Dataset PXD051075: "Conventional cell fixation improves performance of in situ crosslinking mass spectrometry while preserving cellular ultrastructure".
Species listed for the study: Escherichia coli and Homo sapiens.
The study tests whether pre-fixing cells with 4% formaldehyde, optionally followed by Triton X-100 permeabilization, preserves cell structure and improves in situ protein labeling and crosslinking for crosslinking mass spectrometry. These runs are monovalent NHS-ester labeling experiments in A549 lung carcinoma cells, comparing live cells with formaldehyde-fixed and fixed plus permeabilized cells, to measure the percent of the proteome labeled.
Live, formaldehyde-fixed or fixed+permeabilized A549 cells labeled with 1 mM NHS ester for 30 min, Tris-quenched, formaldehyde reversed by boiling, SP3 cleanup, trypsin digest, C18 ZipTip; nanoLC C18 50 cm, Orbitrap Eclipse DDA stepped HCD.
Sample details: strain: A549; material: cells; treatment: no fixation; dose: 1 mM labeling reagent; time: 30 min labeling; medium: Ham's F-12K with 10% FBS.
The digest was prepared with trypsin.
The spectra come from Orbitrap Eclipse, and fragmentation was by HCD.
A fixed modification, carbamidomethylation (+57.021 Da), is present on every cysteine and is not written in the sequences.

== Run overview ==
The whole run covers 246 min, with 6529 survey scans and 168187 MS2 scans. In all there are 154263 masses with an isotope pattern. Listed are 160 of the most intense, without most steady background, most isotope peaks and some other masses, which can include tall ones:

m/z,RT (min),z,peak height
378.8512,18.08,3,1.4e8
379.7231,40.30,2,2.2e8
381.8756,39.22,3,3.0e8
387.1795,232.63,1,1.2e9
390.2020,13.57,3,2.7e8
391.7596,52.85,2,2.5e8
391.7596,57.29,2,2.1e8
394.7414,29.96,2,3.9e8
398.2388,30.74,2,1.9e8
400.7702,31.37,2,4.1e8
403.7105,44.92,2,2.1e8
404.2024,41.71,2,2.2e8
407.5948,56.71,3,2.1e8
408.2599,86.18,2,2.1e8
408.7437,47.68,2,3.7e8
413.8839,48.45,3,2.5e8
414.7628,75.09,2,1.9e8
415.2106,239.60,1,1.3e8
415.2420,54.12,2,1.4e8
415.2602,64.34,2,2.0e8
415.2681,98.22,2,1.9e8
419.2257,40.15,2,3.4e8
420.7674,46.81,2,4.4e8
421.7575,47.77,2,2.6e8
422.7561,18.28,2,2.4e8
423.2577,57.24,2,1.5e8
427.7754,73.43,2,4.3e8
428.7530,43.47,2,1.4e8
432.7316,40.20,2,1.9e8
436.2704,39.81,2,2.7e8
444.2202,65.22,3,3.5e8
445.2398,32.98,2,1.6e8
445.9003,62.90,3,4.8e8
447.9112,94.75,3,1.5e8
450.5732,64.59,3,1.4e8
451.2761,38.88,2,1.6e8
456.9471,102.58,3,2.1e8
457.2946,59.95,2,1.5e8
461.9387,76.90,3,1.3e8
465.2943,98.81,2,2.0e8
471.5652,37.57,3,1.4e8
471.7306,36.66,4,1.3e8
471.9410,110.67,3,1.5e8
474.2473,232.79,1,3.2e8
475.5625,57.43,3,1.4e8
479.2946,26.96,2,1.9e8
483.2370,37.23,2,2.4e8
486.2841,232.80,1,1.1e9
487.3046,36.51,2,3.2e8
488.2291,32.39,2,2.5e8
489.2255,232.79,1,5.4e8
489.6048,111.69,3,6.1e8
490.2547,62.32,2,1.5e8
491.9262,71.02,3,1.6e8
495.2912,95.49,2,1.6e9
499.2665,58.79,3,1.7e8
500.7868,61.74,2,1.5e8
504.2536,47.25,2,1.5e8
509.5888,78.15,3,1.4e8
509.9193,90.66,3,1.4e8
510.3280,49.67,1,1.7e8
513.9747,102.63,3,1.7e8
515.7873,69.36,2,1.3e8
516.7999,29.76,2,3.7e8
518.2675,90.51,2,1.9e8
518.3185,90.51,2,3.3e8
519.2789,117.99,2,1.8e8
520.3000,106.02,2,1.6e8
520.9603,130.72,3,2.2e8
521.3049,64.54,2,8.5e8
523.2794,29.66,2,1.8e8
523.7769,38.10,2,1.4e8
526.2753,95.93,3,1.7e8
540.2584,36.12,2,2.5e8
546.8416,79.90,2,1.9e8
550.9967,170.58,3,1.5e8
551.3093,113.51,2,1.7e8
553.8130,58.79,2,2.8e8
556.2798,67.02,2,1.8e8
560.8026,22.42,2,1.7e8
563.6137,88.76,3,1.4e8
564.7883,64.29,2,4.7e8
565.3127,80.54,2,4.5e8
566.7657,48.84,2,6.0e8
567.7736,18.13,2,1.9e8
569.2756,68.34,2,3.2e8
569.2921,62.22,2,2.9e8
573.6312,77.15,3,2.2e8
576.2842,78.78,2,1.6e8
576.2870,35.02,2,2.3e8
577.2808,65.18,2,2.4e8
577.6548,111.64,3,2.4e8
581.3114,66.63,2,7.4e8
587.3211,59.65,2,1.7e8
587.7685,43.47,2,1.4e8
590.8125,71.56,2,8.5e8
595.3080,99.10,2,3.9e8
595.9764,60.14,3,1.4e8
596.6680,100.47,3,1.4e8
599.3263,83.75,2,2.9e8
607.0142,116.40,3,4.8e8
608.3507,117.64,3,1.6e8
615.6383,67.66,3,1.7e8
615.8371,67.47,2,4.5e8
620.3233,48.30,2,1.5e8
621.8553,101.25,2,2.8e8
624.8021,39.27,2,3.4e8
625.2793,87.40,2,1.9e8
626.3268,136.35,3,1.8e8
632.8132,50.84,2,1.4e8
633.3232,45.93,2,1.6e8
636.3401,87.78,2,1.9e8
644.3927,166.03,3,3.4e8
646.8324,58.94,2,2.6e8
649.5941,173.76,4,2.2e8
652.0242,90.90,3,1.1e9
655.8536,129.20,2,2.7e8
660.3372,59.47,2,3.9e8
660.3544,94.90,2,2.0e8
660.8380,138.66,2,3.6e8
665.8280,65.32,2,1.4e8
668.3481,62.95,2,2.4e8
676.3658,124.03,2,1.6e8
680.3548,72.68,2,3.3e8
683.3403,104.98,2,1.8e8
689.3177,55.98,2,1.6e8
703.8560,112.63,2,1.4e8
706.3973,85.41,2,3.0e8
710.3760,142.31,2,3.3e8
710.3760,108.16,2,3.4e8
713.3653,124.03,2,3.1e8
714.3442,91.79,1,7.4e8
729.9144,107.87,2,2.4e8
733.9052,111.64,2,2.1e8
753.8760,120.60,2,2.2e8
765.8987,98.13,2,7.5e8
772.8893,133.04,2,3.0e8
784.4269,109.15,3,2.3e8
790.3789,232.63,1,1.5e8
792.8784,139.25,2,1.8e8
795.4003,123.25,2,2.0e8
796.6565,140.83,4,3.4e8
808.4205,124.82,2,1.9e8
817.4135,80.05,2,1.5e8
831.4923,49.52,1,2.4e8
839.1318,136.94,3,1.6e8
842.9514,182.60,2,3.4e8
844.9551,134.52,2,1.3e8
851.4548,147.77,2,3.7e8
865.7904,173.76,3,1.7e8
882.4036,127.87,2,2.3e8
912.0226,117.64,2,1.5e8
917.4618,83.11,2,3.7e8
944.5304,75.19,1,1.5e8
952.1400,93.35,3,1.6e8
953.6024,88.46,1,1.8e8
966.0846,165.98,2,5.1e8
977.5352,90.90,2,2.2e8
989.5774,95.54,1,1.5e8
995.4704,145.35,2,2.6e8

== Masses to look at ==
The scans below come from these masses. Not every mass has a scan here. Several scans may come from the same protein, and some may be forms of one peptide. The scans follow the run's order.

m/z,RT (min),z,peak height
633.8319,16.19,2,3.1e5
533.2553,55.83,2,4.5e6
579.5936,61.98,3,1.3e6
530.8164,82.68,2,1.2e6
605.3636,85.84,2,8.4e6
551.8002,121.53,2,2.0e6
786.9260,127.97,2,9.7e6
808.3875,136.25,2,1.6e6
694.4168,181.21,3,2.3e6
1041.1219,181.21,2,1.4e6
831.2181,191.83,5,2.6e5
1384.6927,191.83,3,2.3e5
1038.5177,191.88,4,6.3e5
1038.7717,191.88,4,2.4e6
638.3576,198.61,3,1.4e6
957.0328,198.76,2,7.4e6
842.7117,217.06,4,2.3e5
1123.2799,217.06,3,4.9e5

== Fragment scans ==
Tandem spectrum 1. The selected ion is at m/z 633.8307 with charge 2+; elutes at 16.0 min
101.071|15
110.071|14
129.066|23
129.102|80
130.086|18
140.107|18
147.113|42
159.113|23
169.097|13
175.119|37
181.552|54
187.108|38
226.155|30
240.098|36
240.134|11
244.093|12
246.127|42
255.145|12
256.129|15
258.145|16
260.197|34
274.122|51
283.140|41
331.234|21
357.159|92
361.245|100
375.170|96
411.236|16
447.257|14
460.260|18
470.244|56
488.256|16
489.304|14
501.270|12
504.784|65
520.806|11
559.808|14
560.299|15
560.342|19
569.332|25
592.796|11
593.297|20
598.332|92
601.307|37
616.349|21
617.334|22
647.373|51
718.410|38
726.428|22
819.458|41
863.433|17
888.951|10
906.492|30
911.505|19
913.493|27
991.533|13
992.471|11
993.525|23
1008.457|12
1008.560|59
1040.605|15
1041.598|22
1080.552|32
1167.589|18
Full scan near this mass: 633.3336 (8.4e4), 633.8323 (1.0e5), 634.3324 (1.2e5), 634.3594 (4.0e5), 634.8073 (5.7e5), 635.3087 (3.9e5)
What each peak is: 129.10 y1-H2O, 647.37 y6, 147.11 y1, 819.46 y8, 187.11 b2, 718.41 y7, 1080.55 y11, 906.49 y9, 993.53 y10, 159.11 a2, 331.23 y2, 560.34 y5, 1167.59 y12, 130.09 y1-NH3, 488.26 y10-H2O++, 256.13 b3-H2O, 489.30 y4, 169.10 b2-H2O
Candidates, best first:
1. VSSSSTASASAK(+56.03)K	high
Protein: Hydroxyacyl-coenzyme A dehydrogenase, mitochondrial (HADH, Q16836)

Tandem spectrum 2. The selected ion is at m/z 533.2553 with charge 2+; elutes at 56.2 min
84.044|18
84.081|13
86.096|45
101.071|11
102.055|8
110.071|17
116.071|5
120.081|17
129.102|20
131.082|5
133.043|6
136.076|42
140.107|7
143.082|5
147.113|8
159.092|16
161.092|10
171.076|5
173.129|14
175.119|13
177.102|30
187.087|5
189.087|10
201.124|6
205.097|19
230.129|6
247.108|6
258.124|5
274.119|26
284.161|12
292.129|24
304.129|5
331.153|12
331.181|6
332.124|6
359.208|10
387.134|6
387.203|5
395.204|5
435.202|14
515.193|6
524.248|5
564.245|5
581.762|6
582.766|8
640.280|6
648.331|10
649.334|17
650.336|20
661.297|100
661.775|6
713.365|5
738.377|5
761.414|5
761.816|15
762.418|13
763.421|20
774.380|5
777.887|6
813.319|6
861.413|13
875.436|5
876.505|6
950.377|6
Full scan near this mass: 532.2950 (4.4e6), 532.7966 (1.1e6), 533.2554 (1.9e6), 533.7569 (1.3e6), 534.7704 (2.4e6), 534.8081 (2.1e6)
What each peak is: 661.30 y5, 86.10 imm L/I, 177.10 a2, 274.12 b3-H2O, 292.13 b3, 129.10 y1-H2O, 205.10 b2, 84.04 imm E-H2O, 120.08 imm F, 435.20 y3, 173.13 int. SI-CO, 861.41 y7, 84.08 imm K-NH3, 331.15 y5++, 101.07 imm Q, 102.06 imm E, 147.11 y1, 387.13 int. PEC, 515.19 int. PECQ, 133.04 imm C(cam), 201.12 int. SI, 774.38 y6, 387.20 b4-H2O, 564.25 y4, 524.25 p-H2O++, 187.09 b2-H2O
Candidates, best first:
1. GFSIPECQK	very high
Protein: Citrate synthase, mitochondrial (CS, O75390)

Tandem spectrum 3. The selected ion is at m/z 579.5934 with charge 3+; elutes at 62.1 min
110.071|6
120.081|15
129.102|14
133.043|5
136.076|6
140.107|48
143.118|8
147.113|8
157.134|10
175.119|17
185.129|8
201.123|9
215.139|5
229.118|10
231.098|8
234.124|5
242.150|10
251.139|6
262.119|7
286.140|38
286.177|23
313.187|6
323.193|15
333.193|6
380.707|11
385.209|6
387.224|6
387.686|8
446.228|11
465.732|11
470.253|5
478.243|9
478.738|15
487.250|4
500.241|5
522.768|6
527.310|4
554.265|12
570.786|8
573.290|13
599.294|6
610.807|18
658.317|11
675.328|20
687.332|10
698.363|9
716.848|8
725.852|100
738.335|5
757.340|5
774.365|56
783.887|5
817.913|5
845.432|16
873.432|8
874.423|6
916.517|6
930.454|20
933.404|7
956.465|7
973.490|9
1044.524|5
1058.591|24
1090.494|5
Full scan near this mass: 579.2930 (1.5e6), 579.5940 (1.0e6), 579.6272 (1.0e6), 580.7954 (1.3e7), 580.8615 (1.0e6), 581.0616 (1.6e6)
What each peak is: 175.12 y1, 120.08 imm F, 658.32 y11++, 933.40 y8, 262.12 b2, 110.07 imm H, 738.34 y12++, 133.04 imm C(cam), 500.24 y4, 234.12 a2
Candidates, best first:
1. FNCPTK(+56.03)STNMMGHR	very low
Protein: Translocation protein SEC62 (SEC62, Q99442), if the peptide is right

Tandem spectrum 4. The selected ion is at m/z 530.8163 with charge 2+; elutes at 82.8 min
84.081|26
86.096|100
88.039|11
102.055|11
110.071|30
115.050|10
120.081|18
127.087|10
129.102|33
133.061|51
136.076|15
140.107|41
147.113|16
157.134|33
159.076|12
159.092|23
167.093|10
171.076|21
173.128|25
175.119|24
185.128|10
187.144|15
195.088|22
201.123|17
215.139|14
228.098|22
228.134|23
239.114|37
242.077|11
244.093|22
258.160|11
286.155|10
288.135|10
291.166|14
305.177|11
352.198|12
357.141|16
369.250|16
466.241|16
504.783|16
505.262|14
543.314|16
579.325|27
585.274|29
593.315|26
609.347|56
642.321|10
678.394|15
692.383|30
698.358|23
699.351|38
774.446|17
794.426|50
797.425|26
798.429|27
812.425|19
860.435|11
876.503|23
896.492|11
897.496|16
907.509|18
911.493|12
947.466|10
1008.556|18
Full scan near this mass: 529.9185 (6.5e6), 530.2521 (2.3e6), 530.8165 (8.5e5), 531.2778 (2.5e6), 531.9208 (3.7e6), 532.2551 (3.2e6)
What each peak is: 86.10 imm L/I, 129.10 y1-H2O, 157.13 a2, 692.38 y5, 84.08 imm K-NH3, 593.32 y4, 876.50 y6, 147.11 y1, 897.50 b7-NH3, 369.25 b3, 185.13 b2
Candidates, best first:
1. ALK(+56.03)VMK(+56.03)MK	low
Protein: Translocation protein SEC62 (SEC62, Q99442), if the peptide is right

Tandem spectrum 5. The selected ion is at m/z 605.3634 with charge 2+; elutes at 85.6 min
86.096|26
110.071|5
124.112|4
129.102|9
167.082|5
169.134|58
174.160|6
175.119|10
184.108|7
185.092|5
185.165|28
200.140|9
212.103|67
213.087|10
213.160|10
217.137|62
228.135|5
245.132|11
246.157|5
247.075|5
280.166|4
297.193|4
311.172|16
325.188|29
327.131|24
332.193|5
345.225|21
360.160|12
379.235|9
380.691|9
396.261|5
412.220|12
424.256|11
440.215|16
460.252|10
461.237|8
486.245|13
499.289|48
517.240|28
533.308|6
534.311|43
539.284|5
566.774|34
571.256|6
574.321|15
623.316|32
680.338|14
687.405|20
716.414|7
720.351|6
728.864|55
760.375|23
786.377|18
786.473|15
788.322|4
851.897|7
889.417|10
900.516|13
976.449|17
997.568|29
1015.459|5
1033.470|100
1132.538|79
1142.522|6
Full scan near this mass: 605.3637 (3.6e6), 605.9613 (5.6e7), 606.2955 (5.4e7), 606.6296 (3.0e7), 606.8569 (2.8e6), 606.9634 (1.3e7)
What each peak is: 499.29 y9++, 997.57 y9, 185.17 a2, 86.10 imm L/I, 687.41 y6, 574.32 y5, 786.47 y7, 900.52 y8, 424.26 b4, 213.16 b2, 129.10 y1-H2O, 461.24 y4, 396.26 a4, 332.19 y3
Candidates, best first:
1. IVPNVLLEQGK	very high
Protein: Citrate synthase, mitochondrial (CS, O75390)
Further peaks fit a co-eluting peptide: IMDPNIVGSEHYDVAR, 3+, precursor 605.96. Ions: 175.12 y1, 245.13 b2, 246.16 y2, 345.23 y3, 360.16 b3, 460.25 y4, 571.26 b5, 623.32 y5, 760.38 y6, 889.42 y7, 976.45 y8, 1033.47 y9, 1132.54 y10

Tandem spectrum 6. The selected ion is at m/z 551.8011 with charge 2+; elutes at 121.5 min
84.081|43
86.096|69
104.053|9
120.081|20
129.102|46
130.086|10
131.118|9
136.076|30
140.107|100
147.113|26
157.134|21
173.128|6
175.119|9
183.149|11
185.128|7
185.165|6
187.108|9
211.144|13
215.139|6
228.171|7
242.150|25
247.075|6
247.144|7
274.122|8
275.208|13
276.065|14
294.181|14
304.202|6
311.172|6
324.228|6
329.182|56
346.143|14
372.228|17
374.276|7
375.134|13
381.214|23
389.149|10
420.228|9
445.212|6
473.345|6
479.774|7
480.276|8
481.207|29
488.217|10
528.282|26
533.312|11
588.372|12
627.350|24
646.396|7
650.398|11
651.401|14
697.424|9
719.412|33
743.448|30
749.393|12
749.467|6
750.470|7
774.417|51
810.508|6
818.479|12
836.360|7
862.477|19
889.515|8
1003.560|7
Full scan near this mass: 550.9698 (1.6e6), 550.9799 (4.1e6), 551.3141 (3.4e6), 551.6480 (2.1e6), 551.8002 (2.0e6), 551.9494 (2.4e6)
What each peak is: 329.18 b3, 774.42 y6, 129.10 y1-H2O, 84.08 imm K-NH3, 528.28 y4, 147.11 y1, 627.35 y5, 381.21 y3, 120.08 imm F, 294.18 y2, 130.09 y1-NH3, 480.28 y7++ M+1, 479.77 y7++, 311.17 b3-H2O
Candidates, best first:
1. SGK(+56.03)FVFSFK	high
Protein: NEDD8-conjugating enzyme Ubc12 (UBE2M, P61081)

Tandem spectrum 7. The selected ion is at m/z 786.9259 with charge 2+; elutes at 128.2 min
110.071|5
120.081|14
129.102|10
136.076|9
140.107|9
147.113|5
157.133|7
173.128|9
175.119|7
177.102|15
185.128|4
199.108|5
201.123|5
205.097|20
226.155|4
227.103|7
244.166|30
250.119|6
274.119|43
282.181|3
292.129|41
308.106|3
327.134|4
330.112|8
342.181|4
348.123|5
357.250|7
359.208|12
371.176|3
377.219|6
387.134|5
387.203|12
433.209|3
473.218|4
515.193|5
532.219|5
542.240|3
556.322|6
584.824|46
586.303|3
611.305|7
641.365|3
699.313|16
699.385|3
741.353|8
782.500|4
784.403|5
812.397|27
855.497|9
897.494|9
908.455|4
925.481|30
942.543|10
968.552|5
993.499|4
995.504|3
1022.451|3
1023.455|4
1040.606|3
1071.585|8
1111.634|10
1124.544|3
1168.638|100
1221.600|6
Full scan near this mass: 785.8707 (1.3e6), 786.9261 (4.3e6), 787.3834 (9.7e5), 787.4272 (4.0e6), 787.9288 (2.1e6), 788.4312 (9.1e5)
Compared with scan 2, the neutral mass is about 507.34 Da heavier. The peaks in common include scan 2's b2, b3 and y1. Moved by the same mass, divided by the ion's charge: that scan's y3 to 942.54 (y7 here), y4 to 1071.59 (y8 here), y5 to 1168.64 (y9 here), y5++ to 584.82 (y9++ here).
What each peak is: 1168.64 y9, 584.82 y9++, 274.12 b3-H2O, 292.13 b3, 244.17 y2, 812.40 int. PECQK(+56.03)L, 205.10 b2, 699.31 int. PECQK(+56.03), 177.10 a2, 120.08 imm F, 387.20 b4-H2O, 129.10 y1-H2O, 942.54 y7, 173.13 int. SI-CO, 1071.59 y8, 227.10 int. PE, 357.25 y3, 199.11 int. PE-CO, 515.19 int. PECQ, 147.11 y1, 201.12 int. SI, 387.13 int. PEC, 226.16 y2-H2O, 473.22 int. CQK(+56.03), 586.30 int. CQK(+56.03)L, 641.37 y10++
Candidates, best first:
1. GFSIPECQK(+56.03)LLPK	high
Protein: Citrate synthase, mitochondrial (CS, O75390)

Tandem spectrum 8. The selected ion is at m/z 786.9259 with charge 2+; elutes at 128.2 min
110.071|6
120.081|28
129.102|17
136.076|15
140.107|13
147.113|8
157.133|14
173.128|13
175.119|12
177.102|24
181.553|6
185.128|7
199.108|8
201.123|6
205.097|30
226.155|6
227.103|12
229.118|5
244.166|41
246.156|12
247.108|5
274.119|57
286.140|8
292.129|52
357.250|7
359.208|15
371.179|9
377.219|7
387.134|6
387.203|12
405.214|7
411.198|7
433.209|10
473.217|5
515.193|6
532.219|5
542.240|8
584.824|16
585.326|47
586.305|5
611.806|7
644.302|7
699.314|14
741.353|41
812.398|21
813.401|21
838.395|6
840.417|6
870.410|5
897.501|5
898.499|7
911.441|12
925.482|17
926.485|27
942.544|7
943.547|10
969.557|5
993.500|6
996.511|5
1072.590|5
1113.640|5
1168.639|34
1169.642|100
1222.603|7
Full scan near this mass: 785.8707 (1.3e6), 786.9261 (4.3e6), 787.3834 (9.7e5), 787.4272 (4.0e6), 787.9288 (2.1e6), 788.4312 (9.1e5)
The same precursor as scan 7 and at about the same time. Recurring here: that scan's b2, b3, y1, y2, y3, y7, y9 and y9++.
What each peak is: 274.12 b3-H2O, 292.13 b3, 244.17 y2, 1168.64 y9, 205.10 b2, 120.08 imm F, 177.10 a2, 813.40 int. PECQK(+56.03)L M+1, 812.40 int. PECQK(+56.03)L, 129.10 y1-H2O, 584.82 y9++, 699.31 int. PECQK(+56.03), 387.20 b4-H2O, 147.11 y1, 405.21 b4, 377.22 a4, 357.25 y3, 942.54 y7, 387.13 int. PEC, 226.16 y2-H2O, 515.19 int. PECQ, 473.22 int. CQK(+56.03), 586.31 int. CQK(+56.03)L
Candidates, best first:
1. GFSIPECQK(+56.03)LLPK	high
Protein: Citrate synthase, mitochondrial (CS, O75390)

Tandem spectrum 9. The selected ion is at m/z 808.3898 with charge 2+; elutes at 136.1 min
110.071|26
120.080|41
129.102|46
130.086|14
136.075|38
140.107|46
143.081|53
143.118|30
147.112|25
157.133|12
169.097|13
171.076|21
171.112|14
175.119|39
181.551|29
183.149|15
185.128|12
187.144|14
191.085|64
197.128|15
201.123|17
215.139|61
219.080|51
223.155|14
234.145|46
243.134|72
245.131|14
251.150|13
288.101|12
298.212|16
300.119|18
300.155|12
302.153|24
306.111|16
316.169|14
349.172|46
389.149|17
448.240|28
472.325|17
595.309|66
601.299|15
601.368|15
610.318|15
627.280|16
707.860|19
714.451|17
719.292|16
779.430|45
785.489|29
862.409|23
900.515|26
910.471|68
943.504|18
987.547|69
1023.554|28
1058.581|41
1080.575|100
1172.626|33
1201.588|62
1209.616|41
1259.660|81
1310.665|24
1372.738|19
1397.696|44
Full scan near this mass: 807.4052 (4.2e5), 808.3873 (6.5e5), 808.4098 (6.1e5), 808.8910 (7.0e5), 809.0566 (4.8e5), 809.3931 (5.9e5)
What each peak is: 1080.58 y9, 910.47 y7, 595.31 y5, 191.09 a2, 219.08 b2, 129.10 y1-H2O, 234.15 y2, 349.17 y3, 779.43 y6, 1397.70 y12, 120.08 imm F, 1209.62 y10, 448.24 y4, 1023.55 y8, 147.11 y1, 302.15 int. GLM, 1310.67 y11, 389.15 b4-H2O, 306.11 b3, 130.09 y1-NH3, 288.10 b3-H2O, 300.16 int. EGL
Candidates, best first:
1. SMSTEGLMK(+56.03)FVDSK	high
Protein: Citrate synthase, mitochondrial (CS, O75390)

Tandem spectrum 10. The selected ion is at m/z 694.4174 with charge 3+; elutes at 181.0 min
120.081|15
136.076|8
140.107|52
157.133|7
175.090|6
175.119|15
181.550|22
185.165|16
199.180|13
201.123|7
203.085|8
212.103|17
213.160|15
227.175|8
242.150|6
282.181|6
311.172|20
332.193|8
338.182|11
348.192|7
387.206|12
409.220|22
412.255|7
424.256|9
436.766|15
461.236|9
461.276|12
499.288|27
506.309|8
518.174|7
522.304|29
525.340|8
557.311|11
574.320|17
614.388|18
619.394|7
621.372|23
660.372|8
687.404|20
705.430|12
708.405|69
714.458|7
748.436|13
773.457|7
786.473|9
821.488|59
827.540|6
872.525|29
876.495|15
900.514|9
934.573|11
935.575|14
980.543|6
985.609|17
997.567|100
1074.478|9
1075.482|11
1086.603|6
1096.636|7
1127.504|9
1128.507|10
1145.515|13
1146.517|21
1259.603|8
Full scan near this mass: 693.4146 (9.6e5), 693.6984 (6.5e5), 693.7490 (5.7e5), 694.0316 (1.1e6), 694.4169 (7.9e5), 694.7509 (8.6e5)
Relative to scan 5, the neutral mass is about 871.52 Da heavier. The peaks in common include scan 5's y3, y4, y5, y6, y7, y8, y9 and y9++.
What each peak is: 997.57 y9, 872.53 b7, 499.29 y9++, 687.40 y6, 311.17 int. VPN, 574.32 y5, 985.61 b8, 185.17 a2, 436.77 b7++, 213.16 b2, 461.28 int. LYK(+56.03), 461.24 y4, 786.47 y7, 900.51 y8, 424.26 int. IVPN, 332.19 y3, 136.08 imm Y, 525.34 b5, 1096.64 y10, 412.26 b4, 980.54 y9-NH3
Candidates, best first:
1. LVAQLYK(+56.03)IVPNVLLEQGK	high
Protein: Citrate synthase, mitochondrial (CS, O75390)

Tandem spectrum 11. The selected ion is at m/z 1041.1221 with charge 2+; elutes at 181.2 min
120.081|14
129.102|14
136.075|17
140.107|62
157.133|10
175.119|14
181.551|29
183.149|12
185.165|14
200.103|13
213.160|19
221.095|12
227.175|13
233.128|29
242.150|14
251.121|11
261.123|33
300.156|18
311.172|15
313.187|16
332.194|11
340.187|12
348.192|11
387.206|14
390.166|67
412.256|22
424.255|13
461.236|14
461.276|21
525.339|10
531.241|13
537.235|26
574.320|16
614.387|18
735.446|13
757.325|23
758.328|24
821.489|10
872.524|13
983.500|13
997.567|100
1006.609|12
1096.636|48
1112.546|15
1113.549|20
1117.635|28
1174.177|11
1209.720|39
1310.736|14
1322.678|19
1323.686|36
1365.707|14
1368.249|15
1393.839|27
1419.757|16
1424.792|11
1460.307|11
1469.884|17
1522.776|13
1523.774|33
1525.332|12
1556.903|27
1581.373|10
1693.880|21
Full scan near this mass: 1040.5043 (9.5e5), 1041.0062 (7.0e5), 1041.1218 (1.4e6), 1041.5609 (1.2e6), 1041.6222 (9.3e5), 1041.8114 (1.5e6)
The same neutral mass as scan 10, in a different charge state and at about the same time. The peaks in common include scan 10's b4, b5, b7, y3, y4, y5, y9 and y10.
What each peak is: 997.57 y9, 1096.64 y10, 1209.72 y11, 1556.90 y13, 1393.84 y12, 412.26 b4, 461.28 int. LYK(+56.03), 213.16 b2, 136.08 imm Y, 574.32 y5, 313.19 int. AQL, 311.17 int. VPN, 461.24 y4, 129.10 y1-H2O, 185.17 a2, 424.26 int. IVPN, 872.52 b7, 332.19 y3, 525.34 b5
Candidates, best first:
1. LVAQLYK(+56.03)IVPNVLLEQGK	high
Protein: Citrate synthase, mitochondrial (CS, O75390)

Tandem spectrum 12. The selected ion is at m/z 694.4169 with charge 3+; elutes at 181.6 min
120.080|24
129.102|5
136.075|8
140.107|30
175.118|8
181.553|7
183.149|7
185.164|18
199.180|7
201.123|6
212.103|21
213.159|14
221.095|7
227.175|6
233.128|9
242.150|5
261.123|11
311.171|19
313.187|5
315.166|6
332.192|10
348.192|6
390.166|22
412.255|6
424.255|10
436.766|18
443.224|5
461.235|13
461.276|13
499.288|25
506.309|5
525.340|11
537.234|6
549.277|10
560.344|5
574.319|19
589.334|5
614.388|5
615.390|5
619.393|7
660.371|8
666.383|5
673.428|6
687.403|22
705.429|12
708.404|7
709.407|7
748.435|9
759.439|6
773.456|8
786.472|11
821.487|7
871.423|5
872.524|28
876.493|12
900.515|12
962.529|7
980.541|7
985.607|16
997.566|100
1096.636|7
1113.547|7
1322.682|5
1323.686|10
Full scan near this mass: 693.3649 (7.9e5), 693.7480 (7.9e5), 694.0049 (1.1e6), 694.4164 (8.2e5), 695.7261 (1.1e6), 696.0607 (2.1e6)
Same neutral mass as scan 11, at another charge and at about the same time. Shared peaks include that scan's b4, b5, b7, y3, y4, y5, y9 and y10.
What each peak is: 997.57 y9, 872.52 b7, 499.29 y9++, 687.40 y6, 212.10 int. PN, 311.17 int. VPN, 574.32 y5, 436.77 b7++, 185.16 a2, 985.61 b8, 213.16 b2, 461.24 y4, 461.28 int. LYK(+56.03), 900.52 y8, 786.47 y7, 525.34 b5, 424.26 int. IVPN, 332.19 y3, 136.08 imm Y, 980.54 y9-NH3, 199.18 int. LL-CO, 1096.64 y10, 412.26 b4, 348.19 int. YK(+56.03), 227.18 int. LL, 315.17 y3-NH3, 129.10 y1-H2O, 313.19 int. AQL, 242.15 int. QL, 443.22 y4-H2O, 560.34 int. YK(+56.03)IV, 589.33 int. QLYK(+56.03), 666.38 int. PNVLLE
Candidates, best first:
1. LVAQLYK(+56.03)IVPNVLLEQGK	high
Protein: Citrate synthase, mitochondrial (CS, O75390)

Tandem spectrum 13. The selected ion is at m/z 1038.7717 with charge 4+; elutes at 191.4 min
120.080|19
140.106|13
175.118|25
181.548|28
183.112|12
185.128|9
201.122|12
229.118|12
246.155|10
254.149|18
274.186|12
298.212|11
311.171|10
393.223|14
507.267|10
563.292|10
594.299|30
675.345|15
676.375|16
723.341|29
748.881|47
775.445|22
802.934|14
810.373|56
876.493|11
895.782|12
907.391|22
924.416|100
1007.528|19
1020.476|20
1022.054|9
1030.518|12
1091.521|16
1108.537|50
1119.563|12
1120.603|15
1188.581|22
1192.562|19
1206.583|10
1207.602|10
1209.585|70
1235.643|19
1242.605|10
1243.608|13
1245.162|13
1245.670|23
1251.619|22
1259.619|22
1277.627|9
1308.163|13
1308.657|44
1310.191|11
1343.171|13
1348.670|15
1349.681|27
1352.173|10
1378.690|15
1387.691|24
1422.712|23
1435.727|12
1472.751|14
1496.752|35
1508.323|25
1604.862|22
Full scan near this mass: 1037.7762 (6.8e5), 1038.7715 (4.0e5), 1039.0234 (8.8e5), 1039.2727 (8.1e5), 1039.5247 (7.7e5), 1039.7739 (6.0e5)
What each peak is: 924.42 y8, 1209.59 y11, 810.37 y7, 1108.54 y10, 748.88 b14++, 1308.66 y12, 1496.75 b14, 594.30 y5, 723.34 y6, 1349.68 b13, 175.12 y1, 1422.71 b27++, 1251.62 b23++, 775.45 b8, 907.39 y8-NH3, 1020.48 y9-NH3, 1192.56 y11-NH3, 120.08 imm F, 1007.53 b10, 1235.64 b12, 676.38 b7, 1091.52 y10-NH3, 1378.69 b26-NH3++, 675.35 b13++, 393.22 y3, 1308.16 b24++, 1343.17 b25-NH3++, 201.12 int. VT, 183.11 int. VT-H2O, 229.12 int. LD, 876.49 b9, 246.16 y2, 507.27 y4, 563.29 int. PTNLH, 1242.61 b23-H2O++, 185.13 int. AL
Candidates, best first:
1. AALPSHVVTMLDNFPTNLHPMSQLSAAVTALNSESNFAR	very high
Protein: Citrate synthase, mitochondrial (CS, O75390)

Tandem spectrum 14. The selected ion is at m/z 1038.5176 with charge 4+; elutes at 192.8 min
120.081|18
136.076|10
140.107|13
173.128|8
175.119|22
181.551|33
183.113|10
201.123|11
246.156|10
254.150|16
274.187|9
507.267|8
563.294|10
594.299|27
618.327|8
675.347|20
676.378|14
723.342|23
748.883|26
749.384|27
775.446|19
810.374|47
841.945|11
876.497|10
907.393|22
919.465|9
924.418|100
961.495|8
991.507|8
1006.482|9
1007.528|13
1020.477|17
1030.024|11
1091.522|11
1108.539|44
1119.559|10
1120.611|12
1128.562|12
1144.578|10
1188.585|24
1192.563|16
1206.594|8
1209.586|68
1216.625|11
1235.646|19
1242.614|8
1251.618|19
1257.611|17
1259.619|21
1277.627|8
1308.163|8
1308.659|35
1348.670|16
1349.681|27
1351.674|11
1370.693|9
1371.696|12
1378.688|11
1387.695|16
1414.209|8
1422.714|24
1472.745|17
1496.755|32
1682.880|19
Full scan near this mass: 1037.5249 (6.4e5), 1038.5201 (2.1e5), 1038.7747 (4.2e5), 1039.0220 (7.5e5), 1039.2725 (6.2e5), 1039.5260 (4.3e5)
What each peak is: no ion series assigned
Candidates, best first: unassigned

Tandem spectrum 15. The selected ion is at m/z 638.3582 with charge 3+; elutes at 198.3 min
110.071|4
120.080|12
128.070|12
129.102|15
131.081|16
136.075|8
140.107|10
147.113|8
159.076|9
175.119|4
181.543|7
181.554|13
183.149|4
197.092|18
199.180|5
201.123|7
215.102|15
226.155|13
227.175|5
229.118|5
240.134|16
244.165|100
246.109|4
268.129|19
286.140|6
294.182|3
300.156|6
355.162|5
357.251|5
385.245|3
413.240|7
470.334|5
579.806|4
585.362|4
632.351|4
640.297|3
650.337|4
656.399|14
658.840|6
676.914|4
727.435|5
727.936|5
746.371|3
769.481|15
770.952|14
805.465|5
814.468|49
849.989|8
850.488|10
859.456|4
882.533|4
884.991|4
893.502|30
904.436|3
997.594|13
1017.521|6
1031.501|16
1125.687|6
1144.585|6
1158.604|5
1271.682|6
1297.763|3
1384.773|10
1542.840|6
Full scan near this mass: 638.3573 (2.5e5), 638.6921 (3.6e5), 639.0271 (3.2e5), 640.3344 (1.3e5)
What each peak is: 244.17 y2, 1031.50 b10, 131.08 a2, 129.10 y1-H2O, 769.48 y7, 656.40 y6, 226.16 y2-H2O, 997.59 y9, 159.08 b2, 147.11 y1, 413.24 int. LK(+56.03)D, 1144.59 b11, 300.16 int. LAD, 470.33 y4, 357.25 y3, 246.11 int. SAS, 585.36 y5, 632.35 p-H2O+++, 385.25 y7++
Candidates, best first:
1. ASASSTNLK(+56.03)DILADLIPK	high
Protein: Citrate synthase, mitochondrial (CS, O75390)

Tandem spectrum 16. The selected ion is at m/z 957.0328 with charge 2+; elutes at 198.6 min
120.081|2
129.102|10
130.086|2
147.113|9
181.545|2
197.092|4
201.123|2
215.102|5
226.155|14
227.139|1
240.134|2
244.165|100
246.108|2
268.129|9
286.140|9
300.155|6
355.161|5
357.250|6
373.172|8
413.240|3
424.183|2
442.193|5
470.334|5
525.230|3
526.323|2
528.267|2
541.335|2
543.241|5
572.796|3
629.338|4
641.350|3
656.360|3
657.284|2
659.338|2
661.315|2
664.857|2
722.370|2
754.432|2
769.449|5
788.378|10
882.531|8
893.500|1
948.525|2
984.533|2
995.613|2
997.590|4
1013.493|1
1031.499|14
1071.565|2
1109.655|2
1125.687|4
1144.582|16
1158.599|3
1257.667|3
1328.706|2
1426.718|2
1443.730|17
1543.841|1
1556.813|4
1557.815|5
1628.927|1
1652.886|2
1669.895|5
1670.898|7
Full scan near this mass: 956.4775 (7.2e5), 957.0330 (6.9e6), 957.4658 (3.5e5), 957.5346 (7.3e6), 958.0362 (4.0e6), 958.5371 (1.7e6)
Same neutral mass as scan 15, in a different charge state and at about the same time. Recurring here: that scan's b10, b11, y1, y2, y3, y4 and y9.
What each peak is: 244.17 y2, 1443.73 b14, 1144.58 b11, 1031.50 b10, 226.16 y2-H2O, 129.10 y1-H2O, 147.11 y1, 1670.90 b16 M+1, 300.16 int. K(+56.03)D, 357.25 y3, 1669.90 b16, 1557.82 b15 M+1, 470.33 y4, 1556.81 b15, 629.34 b12++, 997.59 y9, 572.80 b11++, 1257.67 b12, 413.24 int. LK(+56.03)D, 664.86 b13++, 948.53 p-NH3++, 130.09 y1-NH3, 1652.89 b16-NH3, 526.32 int. LK(+56.03)DI, 1328.71 b13, 246.11 int. SAS, 722.37 b14++, 1013.49 b10-H2O, 227.14 y2-NH3
Candidates, best first:
1. ASASSTNLK(+56.03)DILADLIPK	high
Protein: Citrate synthase, mitochondrial (CS, O75390)

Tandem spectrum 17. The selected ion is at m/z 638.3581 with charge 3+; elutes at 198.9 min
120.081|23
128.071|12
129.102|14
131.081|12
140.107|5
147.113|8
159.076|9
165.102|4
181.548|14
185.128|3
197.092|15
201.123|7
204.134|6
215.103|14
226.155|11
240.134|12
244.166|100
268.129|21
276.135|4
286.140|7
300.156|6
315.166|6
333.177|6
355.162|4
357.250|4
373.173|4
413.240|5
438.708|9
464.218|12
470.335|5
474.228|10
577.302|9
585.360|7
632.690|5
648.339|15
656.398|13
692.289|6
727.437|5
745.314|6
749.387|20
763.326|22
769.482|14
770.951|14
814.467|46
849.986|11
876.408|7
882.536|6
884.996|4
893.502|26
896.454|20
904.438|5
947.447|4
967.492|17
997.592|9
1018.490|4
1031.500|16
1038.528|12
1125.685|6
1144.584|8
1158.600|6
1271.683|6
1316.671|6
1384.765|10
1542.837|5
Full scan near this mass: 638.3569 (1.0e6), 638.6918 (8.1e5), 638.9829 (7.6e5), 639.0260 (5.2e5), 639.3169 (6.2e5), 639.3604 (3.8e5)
Same precursor as scan 15. The peaks in common include scan 15's y1, y2, y3, y4, y5, y6, y7 and y9.
What each peak is: 244.17 y2, 1031.50 b10, 129.10 y1-H2O, 769.48 y7, 656.40 y6, 131.08 a2, 226.16 y2-H2O, 159.08 b2, 997.59 y9, 147.11 y1, 1144.58 b11, 585.36 y5, 300.16 int. LAD, 470.34 y4, 413.24 int. LK(+56.03)D, 357.25 y3
Candidates, best first:
1. ASASSTNLK(+56.03)DILADLIPK	high
Protein: Citrate synthase, mitochondrial (CS, O75390)

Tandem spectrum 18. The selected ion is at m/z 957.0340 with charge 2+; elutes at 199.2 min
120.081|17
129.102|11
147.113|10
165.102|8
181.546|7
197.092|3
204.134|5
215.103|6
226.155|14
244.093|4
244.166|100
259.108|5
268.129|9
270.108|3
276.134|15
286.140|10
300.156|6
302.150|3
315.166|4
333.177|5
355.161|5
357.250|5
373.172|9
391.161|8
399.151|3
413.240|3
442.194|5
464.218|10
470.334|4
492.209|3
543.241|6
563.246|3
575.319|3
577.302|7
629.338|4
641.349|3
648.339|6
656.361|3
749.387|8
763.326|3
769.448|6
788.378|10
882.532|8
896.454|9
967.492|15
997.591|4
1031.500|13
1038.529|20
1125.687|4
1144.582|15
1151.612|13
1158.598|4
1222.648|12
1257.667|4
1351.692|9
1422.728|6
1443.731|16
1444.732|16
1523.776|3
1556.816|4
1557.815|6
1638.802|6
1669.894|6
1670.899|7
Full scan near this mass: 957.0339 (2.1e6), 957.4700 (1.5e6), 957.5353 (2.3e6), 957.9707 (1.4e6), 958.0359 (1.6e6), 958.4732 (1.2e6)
What each peak is: 244.17 y2, 1444.73 b14 M+1, 1443.73 b14, 1144.58 b11, 226.16 y2-H2O, 1031.50 b10, 129.10 y1-H2O, 147.11 y1, 1670.90 b16 M+1, 300.16 int. LAD, 1669.89 b16, 1557.82 b15 M+1, 357.25 y3, 1556.82 b15, 470.33 y4, 629.34 b12++, 997.59 y9, 1257.67 b12, 413.24 int. LK(+56.03)D
Candidates, best first:
1. ASASSTNLK(+56.03)DILADLIPK	low
Protein: Citrate synthase, mitochondrial (CS, O75390), if the peptide is right

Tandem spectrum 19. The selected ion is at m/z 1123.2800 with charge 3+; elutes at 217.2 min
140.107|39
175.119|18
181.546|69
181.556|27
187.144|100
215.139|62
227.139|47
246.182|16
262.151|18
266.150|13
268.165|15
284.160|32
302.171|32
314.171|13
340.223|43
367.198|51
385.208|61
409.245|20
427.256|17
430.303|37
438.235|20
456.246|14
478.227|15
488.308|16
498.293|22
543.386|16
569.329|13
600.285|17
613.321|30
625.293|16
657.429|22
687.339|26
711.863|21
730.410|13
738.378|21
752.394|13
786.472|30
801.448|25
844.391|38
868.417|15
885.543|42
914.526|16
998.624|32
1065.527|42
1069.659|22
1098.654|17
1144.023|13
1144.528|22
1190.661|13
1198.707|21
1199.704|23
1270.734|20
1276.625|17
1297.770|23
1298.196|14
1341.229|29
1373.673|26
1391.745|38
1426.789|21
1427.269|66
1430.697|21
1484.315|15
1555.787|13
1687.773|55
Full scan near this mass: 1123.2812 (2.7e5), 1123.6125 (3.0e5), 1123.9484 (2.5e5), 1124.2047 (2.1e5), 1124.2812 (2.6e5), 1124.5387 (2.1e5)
What each peak is: 187.14 a2, 215.14 b2, 385.21 b4-H2O, 885.54 y7, 430.30 y3, 284.16 b3-H2O, 302.17 b3, 998.62 y8, 786.47 y6, 1199.70 y10 M+1, 1297.77 y11, 498.29 b5-H2O, 1069.66 y9, 657.43 y5, 1198.71 y10, 427.26 int. DLVV, 543.39 y4, 246.18 y2, 456.25 int. IVEN, 569.33 b6-H2O, 1555.79 b16, 314.17 int. EAI
Candidates, best first:
1. TLSTIATSTDAASVVHSTDLVVEAIVENLK(+56.03)VK	low
Protein: Hydroxyacyl-coenzyme A dehydrogenase, mitochondrial (HADH, Q16836), if the peptide is right

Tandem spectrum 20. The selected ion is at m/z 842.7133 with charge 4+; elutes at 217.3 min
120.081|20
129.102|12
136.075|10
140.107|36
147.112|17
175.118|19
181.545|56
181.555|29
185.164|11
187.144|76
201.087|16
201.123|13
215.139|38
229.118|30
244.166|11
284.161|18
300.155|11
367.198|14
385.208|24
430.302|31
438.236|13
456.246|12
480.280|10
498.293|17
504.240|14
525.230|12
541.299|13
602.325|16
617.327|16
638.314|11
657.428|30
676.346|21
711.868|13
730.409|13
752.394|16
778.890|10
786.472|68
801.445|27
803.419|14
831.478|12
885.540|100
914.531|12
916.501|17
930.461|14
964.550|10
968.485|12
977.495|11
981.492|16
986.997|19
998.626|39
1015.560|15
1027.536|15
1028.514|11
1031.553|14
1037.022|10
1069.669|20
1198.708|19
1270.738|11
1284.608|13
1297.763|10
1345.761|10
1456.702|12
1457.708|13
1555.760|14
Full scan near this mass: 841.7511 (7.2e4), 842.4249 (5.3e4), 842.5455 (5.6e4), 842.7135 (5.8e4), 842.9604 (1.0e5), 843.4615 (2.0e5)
What each peak is: 885.54 y7, 187.14 a2, 786.47 y6, 998.63 y8, 215.14 b2, 430.30 y3, 229.12 int. DL, 657.43 y5, 385.21 b4-H2O, 1069.67 y9, 1198.71 y10, 284.16 b3-H2O, 147.11 y1, 498.29 b5-H2O, 201.09 int. EA, 201.12 int. LS, 541.30 int. ENLK(+56.03), 129.10 y1-H2O, 456.25 int. IVEN, 300.16 int. VEA, 977.50 b20-H2O++, 1297.76 y11
Candidates, best first:
1. TLSTIATSTDAASVVHSTDLVVEAIVENLK(+56.03)VK	low
Protein: Hydroxyacyl-coenzyme A dehydrogenase, mitochondrial (HADH, Q16836), if the peptide is right

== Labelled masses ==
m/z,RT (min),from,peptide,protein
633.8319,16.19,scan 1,VSSSSTASASAK(+56.03)K,HADH
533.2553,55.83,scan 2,GFSIPECQK,CS
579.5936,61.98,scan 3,FNCPTK(+56.03)STNMMGHR (only a guess),"SEC62, if the peptide is right"
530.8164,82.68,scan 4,ALK(+56.03)VMK(+56.03)MK (uncertain),"SEC62, if the peptide is right"
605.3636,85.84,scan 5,IVPNVLLEQGK,CS
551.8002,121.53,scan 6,SGK(+56.03)FVFSFK,UBE2M
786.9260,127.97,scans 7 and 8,GFSIPECQK(+56.03)LLPK,CS
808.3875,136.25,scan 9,SMSTEGLMK(+56.03)FVDSK,CS
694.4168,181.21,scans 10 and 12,LVAQLYK(+56.03)IVPNVLLEQGK,CS
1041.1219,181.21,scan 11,LVAQLYK(+56.03)IVPNVLLEQGK,CS
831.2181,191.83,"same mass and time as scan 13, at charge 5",AALPSHVVTMLDNFPTNLHPMSQLSAAVTALNSESNFAR,CS
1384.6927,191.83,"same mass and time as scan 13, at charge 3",AALPSHVVTMLDNFPTNLHPMSQLSAAVTALNSESNFAR,CS
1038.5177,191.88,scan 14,not assigned,-
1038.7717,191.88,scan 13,AALPSHVVTMLDNFPTNLHPMSQLSAAVTALNSESNFAR,CS
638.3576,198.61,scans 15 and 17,ASASSTNLK(+56.03)DILADLIPK,CS
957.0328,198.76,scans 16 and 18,ASASSTNLK(+56.03)DILADLIPK,CS
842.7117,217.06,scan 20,TLSTIATSTDAASVVHSTDLVVEAIVENLK(+56.03)VK (only a guess),"HADH, if the peptide is right"
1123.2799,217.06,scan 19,TLSTIATSTDAASVVHSTDLVVEAIVENLK(+56.03)VK (only a guess),"HADH, if the peptide is right"

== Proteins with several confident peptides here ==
- Scans 2, 5, 7, 8, 9, 10, 11, 12, 13, 15, 16 and 17: 7 peptides of Citrate synthase, mitochondrial (CS, O75390). These scans cover residues 26-43, 95-107, 145-183, 376-393 and 451-464 of its 466 residues. Scan 18 may belong here too.